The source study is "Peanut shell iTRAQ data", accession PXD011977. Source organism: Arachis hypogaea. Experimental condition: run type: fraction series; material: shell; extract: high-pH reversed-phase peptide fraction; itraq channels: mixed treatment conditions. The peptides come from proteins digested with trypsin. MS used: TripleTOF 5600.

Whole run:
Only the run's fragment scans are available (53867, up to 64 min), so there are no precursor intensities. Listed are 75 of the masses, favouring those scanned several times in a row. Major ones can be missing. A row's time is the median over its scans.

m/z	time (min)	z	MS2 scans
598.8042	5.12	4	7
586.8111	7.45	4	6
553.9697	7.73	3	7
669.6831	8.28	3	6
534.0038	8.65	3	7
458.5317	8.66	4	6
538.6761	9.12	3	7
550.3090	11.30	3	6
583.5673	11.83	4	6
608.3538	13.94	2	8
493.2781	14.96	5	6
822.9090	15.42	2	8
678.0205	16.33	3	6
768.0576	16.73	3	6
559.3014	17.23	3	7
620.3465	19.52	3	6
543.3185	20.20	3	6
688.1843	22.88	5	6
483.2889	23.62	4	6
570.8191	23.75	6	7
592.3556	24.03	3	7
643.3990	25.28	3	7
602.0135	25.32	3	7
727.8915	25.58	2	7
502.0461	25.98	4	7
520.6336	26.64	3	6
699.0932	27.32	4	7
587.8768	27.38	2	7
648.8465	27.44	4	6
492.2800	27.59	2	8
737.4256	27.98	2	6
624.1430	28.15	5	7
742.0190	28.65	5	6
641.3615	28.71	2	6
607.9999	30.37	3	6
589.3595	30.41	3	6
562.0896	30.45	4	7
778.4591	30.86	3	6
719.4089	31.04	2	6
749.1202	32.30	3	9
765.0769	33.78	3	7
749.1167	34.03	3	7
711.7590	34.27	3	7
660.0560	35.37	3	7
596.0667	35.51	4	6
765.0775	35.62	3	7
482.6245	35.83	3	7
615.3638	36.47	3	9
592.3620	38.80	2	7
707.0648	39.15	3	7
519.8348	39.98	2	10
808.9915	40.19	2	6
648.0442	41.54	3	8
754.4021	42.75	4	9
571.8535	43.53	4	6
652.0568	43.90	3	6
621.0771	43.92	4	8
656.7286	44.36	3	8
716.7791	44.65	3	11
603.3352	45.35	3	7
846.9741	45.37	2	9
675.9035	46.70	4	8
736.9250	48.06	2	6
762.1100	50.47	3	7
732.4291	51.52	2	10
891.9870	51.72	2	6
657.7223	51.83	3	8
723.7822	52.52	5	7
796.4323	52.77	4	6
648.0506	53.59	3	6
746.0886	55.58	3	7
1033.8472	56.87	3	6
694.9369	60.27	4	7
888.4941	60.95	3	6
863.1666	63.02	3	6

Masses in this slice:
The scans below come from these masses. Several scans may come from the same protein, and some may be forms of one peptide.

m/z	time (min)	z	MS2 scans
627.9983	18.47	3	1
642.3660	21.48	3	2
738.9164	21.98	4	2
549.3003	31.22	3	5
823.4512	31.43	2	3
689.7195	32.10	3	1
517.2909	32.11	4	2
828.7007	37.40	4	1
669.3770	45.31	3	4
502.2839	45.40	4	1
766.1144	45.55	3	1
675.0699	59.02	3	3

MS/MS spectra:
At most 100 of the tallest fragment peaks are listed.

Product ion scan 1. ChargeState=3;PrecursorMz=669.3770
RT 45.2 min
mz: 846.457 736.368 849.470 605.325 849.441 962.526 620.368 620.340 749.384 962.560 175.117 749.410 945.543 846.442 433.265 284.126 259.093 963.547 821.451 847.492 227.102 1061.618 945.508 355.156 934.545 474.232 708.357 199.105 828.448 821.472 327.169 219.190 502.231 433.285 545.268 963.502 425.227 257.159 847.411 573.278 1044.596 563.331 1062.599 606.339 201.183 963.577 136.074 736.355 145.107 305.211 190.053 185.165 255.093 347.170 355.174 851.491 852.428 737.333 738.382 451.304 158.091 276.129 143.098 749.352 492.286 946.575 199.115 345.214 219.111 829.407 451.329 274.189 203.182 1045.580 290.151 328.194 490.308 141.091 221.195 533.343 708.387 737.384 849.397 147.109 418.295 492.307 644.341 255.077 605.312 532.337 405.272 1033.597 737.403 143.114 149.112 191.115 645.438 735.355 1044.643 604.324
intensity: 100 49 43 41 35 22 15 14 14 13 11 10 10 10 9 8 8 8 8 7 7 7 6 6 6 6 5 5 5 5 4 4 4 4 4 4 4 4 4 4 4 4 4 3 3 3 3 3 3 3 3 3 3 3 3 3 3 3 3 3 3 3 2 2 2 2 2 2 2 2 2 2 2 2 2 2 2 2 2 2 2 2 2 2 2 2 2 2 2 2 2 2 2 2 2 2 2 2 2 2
Assignment: (+304.21)-QGDMLLVVPEGAFAVR (prob. 99%)
Source protein: DUF642 domain-containing protein (Ahy_A06g030368, A0A445CVZ8)
Ions assigned:
158.091: y1-NH3
175.117: y1
257.159: y2-NH3
274.189: y2
305.211: cleaved tag
328.194: y3-NH3
347.170: int GAFA
405.272: a1
433.265: b1
492.286: y4
563.331: y5
605.325: b3
620.340: y6
708.357: a4
736.355: b4
749.384: y7
828.448: y8-H2O
829.407: y8-NH3
846.442: y8
849.441: b5
945.508: y9
962.526: b6
1033.597: a7
1044.596: y10
1061.618: b7

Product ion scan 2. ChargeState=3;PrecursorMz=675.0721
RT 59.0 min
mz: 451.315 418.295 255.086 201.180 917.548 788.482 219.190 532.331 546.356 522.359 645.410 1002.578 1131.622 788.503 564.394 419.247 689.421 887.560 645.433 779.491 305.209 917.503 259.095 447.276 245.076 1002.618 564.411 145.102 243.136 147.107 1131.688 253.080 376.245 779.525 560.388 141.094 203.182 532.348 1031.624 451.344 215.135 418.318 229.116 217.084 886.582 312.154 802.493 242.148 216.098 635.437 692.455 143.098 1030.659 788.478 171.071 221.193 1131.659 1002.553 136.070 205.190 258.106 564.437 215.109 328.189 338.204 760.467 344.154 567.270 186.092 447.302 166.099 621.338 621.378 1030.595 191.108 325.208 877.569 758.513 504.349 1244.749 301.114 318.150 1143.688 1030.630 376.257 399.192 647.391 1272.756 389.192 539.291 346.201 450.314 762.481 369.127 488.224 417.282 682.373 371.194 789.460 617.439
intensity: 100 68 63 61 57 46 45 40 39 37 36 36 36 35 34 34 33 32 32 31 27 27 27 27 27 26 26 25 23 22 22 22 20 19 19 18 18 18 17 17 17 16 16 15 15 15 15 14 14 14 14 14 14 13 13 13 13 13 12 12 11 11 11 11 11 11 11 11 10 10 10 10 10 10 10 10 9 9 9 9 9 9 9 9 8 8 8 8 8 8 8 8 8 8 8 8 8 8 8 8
Assignment: (+304.21)-IQELVDELSQLK(+304.21) (prob. 99%)
Source protein: NAB domain-containing protein (Ahy_A03g012801, A0A445DUA0)
Ions assigned:
328.189: int LVD
371.194: int QEL
418.295: b1
451.315: y1
546.356: b2
564.394: y2
647.391: a3
692.455: y3
762.481: y4-NH3
779.491: y4
788.482: b4
887.560: b5
1002.578: b6
1131.622: b7
Further peaks fit a co-eluting peptide: (+304.21)-AAIELDLLEIIAK(+304.21), 3+, precursor 674.09. Ions: y3 635.437, b5 802.493, y5 877.569, b8 1143.688

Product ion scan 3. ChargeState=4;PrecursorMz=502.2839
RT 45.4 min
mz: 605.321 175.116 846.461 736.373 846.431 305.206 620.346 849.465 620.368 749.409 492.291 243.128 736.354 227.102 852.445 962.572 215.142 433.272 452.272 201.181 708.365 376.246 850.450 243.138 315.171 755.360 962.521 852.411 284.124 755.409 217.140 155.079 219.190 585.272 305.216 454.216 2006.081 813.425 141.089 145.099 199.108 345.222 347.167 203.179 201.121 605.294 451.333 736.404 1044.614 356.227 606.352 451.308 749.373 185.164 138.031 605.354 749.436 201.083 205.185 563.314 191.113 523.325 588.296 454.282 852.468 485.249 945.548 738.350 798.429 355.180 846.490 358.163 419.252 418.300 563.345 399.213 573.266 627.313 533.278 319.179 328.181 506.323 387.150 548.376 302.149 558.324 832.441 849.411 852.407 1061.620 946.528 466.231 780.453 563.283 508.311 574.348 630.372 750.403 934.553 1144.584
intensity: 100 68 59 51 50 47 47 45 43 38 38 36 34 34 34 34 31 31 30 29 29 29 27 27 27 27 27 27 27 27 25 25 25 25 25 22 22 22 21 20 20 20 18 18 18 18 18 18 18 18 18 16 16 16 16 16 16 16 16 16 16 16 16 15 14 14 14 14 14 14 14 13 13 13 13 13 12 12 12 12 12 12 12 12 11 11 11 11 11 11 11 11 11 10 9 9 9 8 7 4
The same neutral mass as scan 1, at another charge and at about the same time. The peaks in common include that scan's b1, b3, b4, b6, y1, y4, y6 and y8.
Assignment: (+304.21)-QGDMLLVVPEGAFAVR (prob. 99%)
Source protein: DUF642 domain-containing protein (Ahy_A06g030368, A0A445CVZ8)
Ions assigned:
175.116: y1
284.124: int PEG
345.222: y3
347.167: int GAFA
433.272: b1
492.291: y4
573.266: int PEGAFA
588.296: b3-NH3
605.321: b3
620.346: y6
708.365: a4
736.354: b4
749.409: y7
750.403: y14-NH3 2+
846.461: y8
962.521: b6

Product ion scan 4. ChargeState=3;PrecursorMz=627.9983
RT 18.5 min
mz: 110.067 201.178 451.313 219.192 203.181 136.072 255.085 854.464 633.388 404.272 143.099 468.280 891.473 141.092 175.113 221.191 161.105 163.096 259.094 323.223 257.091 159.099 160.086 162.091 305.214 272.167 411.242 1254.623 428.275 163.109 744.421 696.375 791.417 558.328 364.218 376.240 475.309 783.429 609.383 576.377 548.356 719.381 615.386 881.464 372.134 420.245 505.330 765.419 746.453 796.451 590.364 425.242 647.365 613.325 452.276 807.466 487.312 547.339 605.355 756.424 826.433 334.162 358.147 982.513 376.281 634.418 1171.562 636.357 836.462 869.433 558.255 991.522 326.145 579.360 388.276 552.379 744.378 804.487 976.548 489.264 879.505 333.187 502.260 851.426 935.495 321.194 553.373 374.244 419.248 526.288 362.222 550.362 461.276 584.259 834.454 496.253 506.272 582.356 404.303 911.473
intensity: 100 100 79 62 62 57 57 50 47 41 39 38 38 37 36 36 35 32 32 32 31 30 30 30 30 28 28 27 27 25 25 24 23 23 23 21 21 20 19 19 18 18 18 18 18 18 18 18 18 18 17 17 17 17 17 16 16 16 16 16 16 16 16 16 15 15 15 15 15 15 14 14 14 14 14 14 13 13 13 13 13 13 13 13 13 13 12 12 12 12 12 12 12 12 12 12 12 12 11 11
Assignment: (+304.21)-YIDSAHFSVPQGTR (prob. 90%)
Source protein: DUF642 domain-containing protein (Ahy_A06g030368, A0A445CVZ8)
Ions assigned:
305.214: cleaved tag
333.187: y3
468.280: b1
496.253: b6 2+
553.373: a2
613.325: b8 2+
696.375: b3
765.419: b4-H2O
783.429: b4
836.462: b5-H2O
854.464: b5
891.473: y8
991.522: b6

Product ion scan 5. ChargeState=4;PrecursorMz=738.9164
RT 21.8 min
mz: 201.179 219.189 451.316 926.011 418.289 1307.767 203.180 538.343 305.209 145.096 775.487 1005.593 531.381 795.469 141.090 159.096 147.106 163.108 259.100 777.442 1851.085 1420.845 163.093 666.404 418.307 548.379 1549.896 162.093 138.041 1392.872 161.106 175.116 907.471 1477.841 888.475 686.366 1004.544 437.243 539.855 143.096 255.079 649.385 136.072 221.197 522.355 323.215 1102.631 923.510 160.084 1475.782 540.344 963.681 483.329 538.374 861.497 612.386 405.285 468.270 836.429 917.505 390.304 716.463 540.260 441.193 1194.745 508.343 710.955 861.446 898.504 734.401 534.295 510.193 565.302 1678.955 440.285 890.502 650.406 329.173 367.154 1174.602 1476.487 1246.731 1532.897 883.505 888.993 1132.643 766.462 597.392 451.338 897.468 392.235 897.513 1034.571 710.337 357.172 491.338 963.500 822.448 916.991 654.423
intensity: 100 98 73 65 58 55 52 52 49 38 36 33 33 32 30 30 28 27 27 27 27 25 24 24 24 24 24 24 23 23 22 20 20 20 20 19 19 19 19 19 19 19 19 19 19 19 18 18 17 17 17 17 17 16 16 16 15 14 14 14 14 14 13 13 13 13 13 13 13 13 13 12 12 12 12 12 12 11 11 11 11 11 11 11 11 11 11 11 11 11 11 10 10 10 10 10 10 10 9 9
Assignment: (+304.21)-LIK(+304.21)DDNLEEDGPPLEQSK(+304.21) (prob. 99%)
Source protein: NAB domain-containing protein (Ahy_A03g012801, A0A445DUA0)
Ions assigned:
305.209: cleaved tag
357.172: int NLE
390.304: a1
418.289: b1
451.316: y1
531.381: b2
538.343: y2
539.855: b4 2+
649.385: y3-NH3
666.404: y3
734.401: prec-H2O 4+
766.462: b8-H2O 2+
777.442: y4-H2O
888.475: b10-H2O 2+
888.993: b10-NH3 2+
916.991: b11-H2O 2+
917.505: b11-NH3 2+
926.011: b11 2+
963.681: b3
1005.593: y6
1102.631: y7
1307.767: b6
1420.845: b7
1532.897: b8-NH3
1549.896: b8
1678.955: b9

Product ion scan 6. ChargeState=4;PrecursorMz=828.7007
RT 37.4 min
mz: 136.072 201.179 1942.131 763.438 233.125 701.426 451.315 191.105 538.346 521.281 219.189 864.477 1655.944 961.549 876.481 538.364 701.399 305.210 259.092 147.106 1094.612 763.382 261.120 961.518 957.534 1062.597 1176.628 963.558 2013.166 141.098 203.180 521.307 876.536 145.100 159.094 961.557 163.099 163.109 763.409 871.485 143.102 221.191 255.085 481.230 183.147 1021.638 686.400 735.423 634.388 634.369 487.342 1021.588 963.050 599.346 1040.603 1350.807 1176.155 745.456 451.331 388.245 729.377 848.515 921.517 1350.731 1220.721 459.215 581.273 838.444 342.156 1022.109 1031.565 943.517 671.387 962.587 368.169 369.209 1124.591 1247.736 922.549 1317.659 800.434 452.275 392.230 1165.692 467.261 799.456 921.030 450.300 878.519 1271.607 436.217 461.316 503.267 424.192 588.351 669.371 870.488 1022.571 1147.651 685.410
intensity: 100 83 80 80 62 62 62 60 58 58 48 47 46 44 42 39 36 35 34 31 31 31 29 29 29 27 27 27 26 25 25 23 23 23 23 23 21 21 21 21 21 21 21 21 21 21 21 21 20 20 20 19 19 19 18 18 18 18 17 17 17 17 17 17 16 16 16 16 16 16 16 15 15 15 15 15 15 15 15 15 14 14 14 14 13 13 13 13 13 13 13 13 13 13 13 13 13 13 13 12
Assignment: (+304.21)-TDLEIPIAIRPTSETVM(+15.99)YPYYSK(+304.21) (prob. 99%)
Source protein: proline--tRNA ligase (Ahy_A06g027203, A0A445CMW9)
Ions assigned:
136.072: Y immonium
305.210: cleaved tag
451.315: y1
503.267: b2-H2O
521.281: b2
538.346: y2
634.369: b3
701.426: y3
763.409: b4
864.477: y4
876.481: b5
921.030: b14 2+
943.517: y5-H2O
961.518: y5
1094.612: b17 2+
1124.591: y6
1271.607: y7

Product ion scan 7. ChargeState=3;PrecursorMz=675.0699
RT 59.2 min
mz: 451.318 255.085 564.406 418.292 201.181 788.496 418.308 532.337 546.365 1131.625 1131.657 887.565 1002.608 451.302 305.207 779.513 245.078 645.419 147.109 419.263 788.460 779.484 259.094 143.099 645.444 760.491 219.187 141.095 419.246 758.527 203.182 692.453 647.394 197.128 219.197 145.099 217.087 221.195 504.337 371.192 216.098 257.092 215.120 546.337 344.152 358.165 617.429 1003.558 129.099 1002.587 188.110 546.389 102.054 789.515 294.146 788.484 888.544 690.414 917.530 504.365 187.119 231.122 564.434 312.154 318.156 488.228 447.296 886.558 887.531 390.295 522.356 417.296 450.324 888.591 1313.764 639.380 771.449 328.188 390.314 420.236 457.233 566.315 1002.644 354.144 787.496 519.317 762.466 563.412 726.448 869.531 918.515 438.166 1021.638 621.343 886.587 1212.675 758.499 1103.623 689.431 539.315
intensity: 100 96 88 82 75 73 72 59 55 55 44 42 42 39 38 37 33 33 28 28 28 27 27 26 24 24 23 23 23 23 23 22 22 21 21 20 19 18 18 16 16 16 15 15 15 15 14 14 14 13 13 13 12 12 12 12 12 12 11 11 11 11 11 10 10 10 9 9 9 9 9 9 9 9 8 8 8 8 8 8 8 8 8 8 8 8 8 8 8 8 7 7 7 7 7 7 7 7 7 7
Same precursor as scan 2 and at about the same time. The peaks in common include scan 2's b4, b5, b6, b7, y1, y2, y3 and y4.
Assignment: (+304.21)-IQELVDELSQLK(+304.21) (prob. 99%)
Source protein: NAB domain-containing protein (Ahy_A03g012801, A0A445DUA0)
Ions assigned:
102.054: E immonium
328.188: int LVD
358.165: int DEL
371.192: int QEL
390.295: a1
418.292: b1
451.318: y1
457.233: int ELVD
546.365: b2
564.406: y2
647.394: a3
692.453: y3
760.491: a4
762.466: y4-NH3
771.449: b4-NH3
779.484: y4
788.484: b4
869.531: b5-H2O
887.565: b5
1002.587: b6
1021.638: y6
1103.623: a7
1131.625: b7

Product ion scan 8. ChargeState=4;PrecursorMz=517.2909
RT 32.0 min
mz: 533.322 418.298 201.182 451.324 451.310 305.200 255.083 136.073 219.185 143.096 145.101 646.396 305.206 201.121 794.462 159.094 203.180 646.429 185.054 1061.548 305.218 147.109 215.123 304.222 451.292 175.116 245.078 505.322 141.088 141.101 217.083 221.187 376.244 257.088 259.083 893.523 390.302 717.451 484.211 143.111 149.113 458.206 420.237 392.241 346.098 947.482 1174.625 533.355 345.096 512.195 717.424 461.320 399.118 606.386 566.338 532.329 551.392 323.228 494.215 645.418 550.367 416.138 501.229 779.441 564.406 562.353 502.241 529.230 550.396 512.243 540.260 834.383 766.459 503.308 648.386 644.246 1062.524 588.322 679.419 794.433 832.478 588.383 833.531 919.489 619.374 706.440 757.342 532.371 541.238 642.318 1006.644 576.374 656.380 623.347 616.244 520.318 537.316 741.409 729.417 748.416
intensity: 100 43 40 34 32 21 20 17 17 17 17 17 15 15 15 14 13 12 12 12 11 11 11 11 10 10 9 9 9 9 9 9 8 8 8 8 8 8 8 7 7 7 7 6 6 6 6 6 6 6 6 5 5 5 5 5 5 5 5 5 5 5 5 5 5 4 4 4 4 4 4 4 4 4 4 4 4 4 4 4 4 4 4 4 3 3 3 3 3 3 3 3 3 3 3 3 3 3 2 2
Assignment: (+304.21)-IDIANDNLVDEVK(+304.21) (prob. 99%)
Source protein: proline--tRNA ligase (Ahy_A06g027203, A0A445CMW9)
Ions assigned:
390.302: a1
418.298: b1
451.324: y1
505.322: a2
533.322: b2
533.355: y2-NH3
550.396: y2
646.396: b3
679.419: y3
717.451: b4
794.462: y4
893.523: y5

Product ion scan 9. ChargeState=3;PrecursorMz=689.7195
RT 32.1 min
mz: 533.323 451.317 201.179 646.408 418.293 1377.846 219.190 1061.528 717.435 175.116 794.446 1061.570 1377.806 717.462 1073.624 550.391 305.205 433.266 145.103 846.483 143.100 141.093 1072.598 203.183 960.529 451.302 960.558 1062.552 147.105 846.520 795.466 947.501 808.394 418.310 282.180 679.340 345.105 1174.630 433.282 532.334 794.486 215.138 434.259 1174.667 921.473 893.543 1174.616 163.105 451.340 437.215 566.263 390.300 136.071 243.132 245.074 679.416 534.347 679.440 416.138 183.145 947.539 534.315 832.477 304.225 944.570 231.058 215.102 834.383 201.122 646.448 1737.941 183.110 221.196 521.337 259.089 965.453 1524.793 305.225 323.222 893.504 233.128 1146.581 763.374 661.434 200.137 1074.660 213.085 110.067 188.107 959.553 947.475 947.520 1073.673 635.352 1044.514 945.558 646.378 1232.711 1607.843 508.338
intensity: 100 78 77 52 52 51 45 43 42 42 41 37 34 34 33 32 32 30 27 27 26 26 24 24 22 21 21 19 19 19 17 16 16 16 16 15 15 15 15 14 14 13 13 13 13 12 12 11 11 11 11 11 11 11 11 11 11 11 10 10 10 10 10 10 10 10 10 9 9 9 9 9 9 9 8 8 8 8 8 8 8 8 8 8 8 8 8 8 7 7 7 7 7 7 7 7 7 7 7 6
Against scan 8, the neutral mass is about 1.00 Da heavier. The peaks in common include scan 8's b1, b2, b3, b4, y1, y2 and y4.
Assignment: (+304.21)-IDIAN(+0.98)DNLVDEVK(+304.21) (prob. 98%)
Source protein: proline--tRNA ligase (Ahy_A06g027203, A0A445CMW9)
Ions assigned:
345.105: int N(+0.98)DN
390.300: a1
416.138: int AN(+0.98)DN
418.293: b1
451.317: y1
533.323: b2
550.391: y2
646.408: b3
679.440: y3
717.435: b4
794.446: y4
832.477: b5
947.501: b6
1044.514: b7-NH3
1061.528: b7
1174.630: b8

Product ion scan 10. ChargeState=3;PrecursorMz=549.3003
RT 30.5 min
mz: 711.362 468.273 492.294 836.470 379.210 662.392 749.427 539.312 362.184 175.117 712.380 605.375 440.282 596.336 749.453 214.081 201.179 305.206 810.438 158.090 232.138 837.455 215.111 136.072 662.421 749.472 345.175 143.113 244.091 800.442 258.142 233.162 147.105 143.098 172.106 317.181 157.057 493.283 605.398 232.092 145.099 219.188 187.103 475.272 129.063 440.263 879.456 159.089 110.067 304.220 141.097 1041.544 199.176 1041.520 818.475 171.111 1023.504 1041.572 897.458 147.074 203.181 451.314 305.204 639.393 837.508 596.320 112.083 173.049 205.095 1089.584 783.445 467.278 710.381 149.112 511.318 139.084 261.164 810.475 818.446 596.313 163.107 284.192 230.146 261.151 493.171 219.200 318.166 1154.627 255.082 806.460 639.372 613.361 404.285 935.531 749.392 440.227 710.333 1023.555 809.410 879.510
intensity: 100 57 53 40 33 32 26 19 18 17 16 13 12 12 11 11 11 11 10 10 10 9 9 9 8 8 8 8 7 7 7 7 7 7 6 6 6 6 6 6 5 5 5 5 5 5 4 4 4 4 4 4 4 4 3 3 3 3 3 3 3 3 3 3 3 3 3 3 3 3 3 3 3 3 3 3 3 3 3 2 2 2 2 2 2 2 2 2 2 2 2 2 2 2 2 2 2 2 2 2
Assignment: (+304.21)-YAGDVSSGIIFGR (prob. 99%)
Source protein: Cytosol aminopeptidase domain-containing protein (Ahy_A01g001368, A0A445EN18)
Ions assigned:
158.090: y1-NH3
171.111: int GI
175.117: y1
205.095: int FG
214.081: int SSG-H2O
215.111: y2-NH3
232.092: int SSG
232.138: y2
244.091: int AGD
258.142: int SGI
345.175: int SSGI
362.184: y3-NH3
379.210: y3
440.282: a1
468.273: b1
475.272: y4-NH3
492.294: y4
511.318: a2
539.312: b2
596.336: b3
605.375: y5
662.392: y6
711.362: b4
749.427: y7
810.438: b5
818.446: y8-H2O
836.470: y8
879.456: b6-H2O
897.458: b6
935.531: y9
1023.504: b8-H2O
1041.520: b8
1089.584: y11-H2O

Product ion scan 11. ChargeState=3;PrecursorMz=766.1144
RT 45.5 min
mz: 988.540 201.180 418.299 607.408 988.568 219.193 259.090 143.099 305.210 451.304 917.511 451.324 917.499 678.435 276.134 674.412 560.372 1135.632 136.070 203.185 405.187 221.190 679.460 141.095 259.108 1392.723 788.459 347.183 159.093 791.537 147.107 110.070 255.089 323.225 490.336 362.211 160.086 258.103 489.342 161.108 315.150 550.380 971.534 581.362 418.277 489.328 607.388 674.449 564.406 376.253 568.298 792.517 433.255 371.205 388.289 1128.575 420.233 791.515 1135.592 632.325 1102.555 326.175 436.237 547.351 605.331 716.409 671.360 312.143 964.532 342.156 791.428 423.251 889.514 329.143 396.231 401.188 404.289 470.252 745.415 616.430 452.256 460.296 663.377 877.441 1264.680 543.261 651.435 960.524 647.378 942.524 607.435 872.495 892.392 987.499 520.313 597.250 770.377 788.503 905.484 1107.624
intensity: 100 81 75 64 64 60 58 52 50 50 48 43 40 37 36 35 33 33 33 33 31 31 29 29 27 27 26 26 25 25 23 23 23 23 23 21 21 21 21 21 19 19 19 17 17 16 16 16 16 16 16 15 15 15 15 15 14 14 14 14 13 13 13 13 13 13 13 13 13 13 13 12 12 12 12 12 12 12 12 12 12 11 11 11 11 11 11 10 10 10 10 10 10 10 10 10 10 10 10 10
Assignment: (+304.21)-LAANNEAFQEIIAGVK(+304.21) (prob. 99%)
Source protein: NAB domain-containing protein (Ahy_A03g012801, A0A445DUA0)
Ions assigned:
305.210: cleaved tag
418.299: b1
451.324: y1
489.328: b2
550.380: y2
560.372: b3
581.362: y8 2+
607.408: y3
674.412: b4
678.435: y4
788.459: b5
791.537: y5
917.499: b6
988.540: b7
1135.592: b8
1392.723: b10

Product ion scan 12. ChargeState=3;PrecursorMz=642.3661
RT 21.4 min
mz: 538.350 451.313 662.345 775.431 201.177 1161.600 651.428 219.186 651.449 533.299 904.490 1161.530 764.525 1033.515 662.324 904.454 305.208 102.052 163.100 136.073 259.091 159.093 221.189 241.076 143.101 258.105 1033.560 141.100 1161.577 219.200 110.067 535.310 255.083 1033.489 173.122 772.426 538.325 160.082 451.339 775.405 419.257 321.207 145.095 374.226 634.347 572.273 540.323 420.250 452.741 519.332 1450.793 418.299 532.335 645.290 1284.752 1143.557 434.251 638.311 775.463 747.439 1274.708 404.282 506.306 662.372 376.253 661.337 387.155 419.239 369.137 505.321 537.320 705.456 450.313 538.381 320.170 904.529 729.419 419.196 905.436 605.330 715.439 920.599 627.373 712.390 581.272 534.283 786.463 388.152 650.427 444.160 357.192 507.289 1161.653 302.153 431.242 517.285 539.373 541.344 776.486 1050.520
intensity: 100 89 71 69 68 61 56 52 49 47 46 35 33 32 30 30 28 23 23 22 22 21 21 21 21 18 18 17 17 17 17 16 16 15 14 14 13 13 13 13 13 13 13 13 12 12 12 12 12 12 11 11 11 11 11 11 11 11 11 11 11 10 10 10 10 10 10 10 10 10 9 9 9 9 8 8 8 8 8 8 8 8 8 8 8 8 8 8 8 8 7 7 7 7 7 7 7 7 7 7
Assignment: (+304.21)-NNELEEQIISK(+304.21) (prob. 99%)
Source protein: NAB domain-containing protein (Ahy_A03g012801, A0A445DUA0)
Ions assigned:
387.155: int EEQ
419.257: b1
451.313: y1
533.299: b2
538.350: y2
634.347: a3
651.428: y3
662.345: b3
764.525: y4
775.431: b4
904.454: b5
1033.515: b6
1143.557: b7-H2O
1161.577: b7

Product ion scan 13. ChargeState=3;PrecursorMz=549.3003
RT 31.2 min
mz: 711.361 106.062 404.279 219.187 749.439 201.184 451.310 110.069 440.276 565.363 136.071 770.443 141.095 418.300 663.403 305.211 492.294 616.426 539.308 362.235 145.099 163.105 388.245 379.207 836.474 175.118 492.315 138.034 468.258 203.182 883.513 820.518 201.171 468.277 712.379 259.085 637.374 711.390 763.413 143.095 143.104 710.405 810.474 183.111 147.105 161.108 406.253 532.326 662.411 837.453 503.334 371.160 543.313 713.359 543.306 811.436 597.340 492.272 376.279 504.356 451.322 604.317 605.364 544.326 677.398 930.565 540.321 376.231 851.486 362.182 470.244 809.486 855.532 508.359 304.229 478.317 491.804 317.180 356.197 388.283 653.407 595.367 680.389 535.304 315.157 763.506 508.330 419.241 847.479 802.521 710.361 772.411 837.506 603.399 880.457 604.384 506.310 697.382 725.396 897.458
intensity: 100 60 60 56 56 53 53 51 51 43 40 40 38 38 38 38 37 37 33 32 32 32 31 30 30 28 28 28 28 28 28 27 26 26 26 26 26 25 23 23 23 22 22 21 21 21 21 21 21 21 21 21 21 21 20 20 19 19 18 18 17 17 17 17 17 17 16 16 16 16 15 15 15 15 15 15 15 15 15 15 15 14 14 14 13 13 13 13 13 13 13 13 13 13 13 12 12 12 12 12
Same precursor as scan 10. The peaks in common include scan 10's b2, b4, b6, y1, y3, y4, y7 and y8.
Assignment: (+304.21)-YAGDVSSGIIFGR (prob. 99%)
Source protein: Cytosol aminopeptidase domain-containing protein (Ahy_A01g001368, A0A445EN18)
Ions assigned:
175.118: y1
305.211: cleaved tag
362.182: y3-NH3
379.207: y3
440.276: a1
468.277: b1
492.294: y4
539.308: b2
543.306: prec-H2O 3+
662.411: y6
711.361: b4
749.439: y7
836.474: y8
897.458: b6

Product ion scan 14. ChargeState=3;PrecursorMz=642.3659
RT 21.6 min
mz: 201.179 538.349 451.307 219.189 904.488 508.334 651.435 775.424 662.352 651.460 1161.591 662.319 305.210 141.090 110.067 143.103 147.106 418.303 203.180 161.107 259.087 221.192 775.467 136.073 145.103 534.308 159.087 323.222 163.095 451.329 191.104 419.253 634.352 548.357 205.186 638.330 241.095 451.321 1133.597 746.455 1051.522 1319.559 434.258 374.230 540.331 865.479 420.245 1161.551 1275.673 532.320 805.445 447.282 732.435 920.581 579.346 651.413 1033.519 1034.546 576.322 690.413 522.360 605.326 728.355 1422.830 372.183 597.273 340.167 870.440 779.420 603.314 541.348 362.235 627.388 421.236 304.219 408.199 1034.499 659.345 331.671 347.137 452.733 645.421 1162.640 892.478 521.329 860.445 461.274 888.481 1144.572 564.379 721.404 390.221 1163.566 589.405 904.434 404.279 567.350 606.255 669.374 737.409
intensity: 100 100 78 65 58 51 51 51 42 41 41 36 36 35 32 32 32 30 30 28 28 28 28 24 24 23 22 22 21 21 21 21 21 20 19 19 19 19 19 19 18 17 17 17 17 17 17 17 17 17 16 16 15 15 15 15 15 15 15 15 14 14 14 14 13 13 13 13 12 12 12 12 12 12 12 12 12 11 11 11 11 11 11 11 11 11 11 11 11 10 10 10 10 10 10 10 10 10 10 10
The same precursor as scan 12 and at about the same time. Recurring here: that scan's b1, b3, b4, b6, b7, y1, y2 and y3.
Assignment: (+304.21)-NNELEEQIISK(+304.21) (prob. 99%)
Source protein: NAB domain-containing protein (Ahy_A03g012801, A0A445DUA0)
Ions assigned:
305.210: cleaved tag
419.253: b1
451.321: y1
521.329: y2-NH3
538.349: y2
634.352: a3
651.435: y3
662.352: b3
775.424: b4
1033.519: b6
1161.551: b7

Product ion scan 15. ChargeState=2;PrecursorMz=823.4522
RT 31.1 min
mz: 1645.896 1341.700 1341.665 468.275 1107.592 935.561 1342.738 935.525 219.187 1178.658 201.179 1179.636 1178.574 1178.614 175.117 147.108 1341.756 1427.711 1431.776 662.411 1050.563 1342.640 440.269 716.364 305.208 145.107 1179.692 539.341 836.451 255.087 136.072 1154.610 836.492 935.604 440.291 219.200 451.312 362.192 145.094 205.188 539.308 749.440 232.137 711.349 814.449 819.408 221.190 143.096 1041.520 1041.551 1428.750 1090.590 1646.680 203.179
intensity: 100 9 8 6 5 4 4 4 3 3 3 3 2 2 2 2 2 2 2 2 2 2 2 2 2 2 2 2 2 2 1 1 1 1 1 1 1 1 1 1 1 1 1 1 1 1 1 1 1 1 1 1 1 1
Same neutral mass as scan 10, at another charge. Shared peaks include scan 10's b2, b4, b8, y1, y2, y7, y8 and y9.
Assignment: (+304.21)-YAGDVSSGIIFGR (prob. 99%)
Source protein: Cytosol aminopeptidase domain-containing protein (Ahy_A01g001368, A0A445EN18)
Ions assigned:
175.117: y1
232.137: y2
468.275: b1
539.308: b2
662.411: y6
711.349: b4
749.440: y7
814.449: prec-H2O 2+
836.451: y8
935.525: y9
1041.520: b8
1050.563: y10
1107.592: y11
1154.610: b9
1178.614: y12

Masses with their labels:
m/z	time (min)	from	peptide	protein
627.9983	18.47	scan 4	(+304.21)-YIDSAHFSVPQGTR	DUF642 domain-containing protein (A0A445CVZ8)
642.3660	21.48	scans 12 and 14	(+304.21)-NNELEEQIISK(+304.21)	NAB domain-containing protein (A0A445DUA0)
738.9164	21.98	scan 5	(+304.21)-LIK(+304.21)DDNLEEDGPPLEQSK(+304.21)	NAB domain-containing protein (A0A445DUA0)
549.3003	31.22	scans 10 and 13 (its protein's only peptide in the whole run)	(+304.21)-YAGDVSSGIIFGR	Cytosol aminopeptidase domain-containing protein (A0A445EN18) (rests on one peptide)
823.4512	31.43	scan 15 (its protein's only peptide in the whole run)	(+304.21)-YAGDVSSGIIFGR	Cytosol aminopeptidase domain-containing protein (A0A445EN18) (rests on one peptide)
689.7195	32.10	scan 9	(+304.21)-IDIAN(+0.98)DNLVDEVK(+304.21)	proline--tRNA ligase (A0A445CMW9)
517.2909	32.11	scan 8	(+304.21)-IDIANDNLVDEVK(+304.21)	proline--tRNA ligase (A0A445CMW9)
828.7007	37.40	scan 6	(+304.21)-TDLEIPIAIRPTSETVM(+15.99)YPYYSK(+304.21)	proline--tRNA ligase (A0A445CMW9)
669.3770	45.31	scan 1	(+304.21)-QGDMLLVVPEGAFAVR	DUF642 domain-containing protein (A0A445CVZ8)
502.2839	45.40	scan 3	(+304.21)-QGDMLLVVPEGAFAVR	DUF642 domain-containing protein (A0A445CVZ8)
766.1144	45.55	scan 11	(+304.21)-LAANNEAFQEIIAGVK(+304.21)	NAB domain-containing protein (A0A445DUA0)
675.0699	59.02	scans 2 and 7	(+304.21)-IQELVDELSQLK(+304.21)	NAB domain-containing protein (A0A445DUA0)

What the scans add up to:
- Scans 1, 3 and 4: 2 peptides of DUF642 domain-containing protein (Ahy_A06g030368, A0A445CVZ8). These scans cover residues 71-86 and 240-253 of its 366 residues.
- Scans 2, 5, 7, 11, 12 and 14: 4 peptides of NAB domain-containing protein (Ahy_A03g012801, A0A445DUA0). These scans cover residues 43-60, 504-515, 645-655 and 1099-1114 of its 1275 residues.
- Scans 6, 8 and 9: 2 peptides of proline--tRNA ligase (Ahy_A06g027203, A0A445CMW9). These scans cover residues 123-145 and 397-409 of its 510 residues.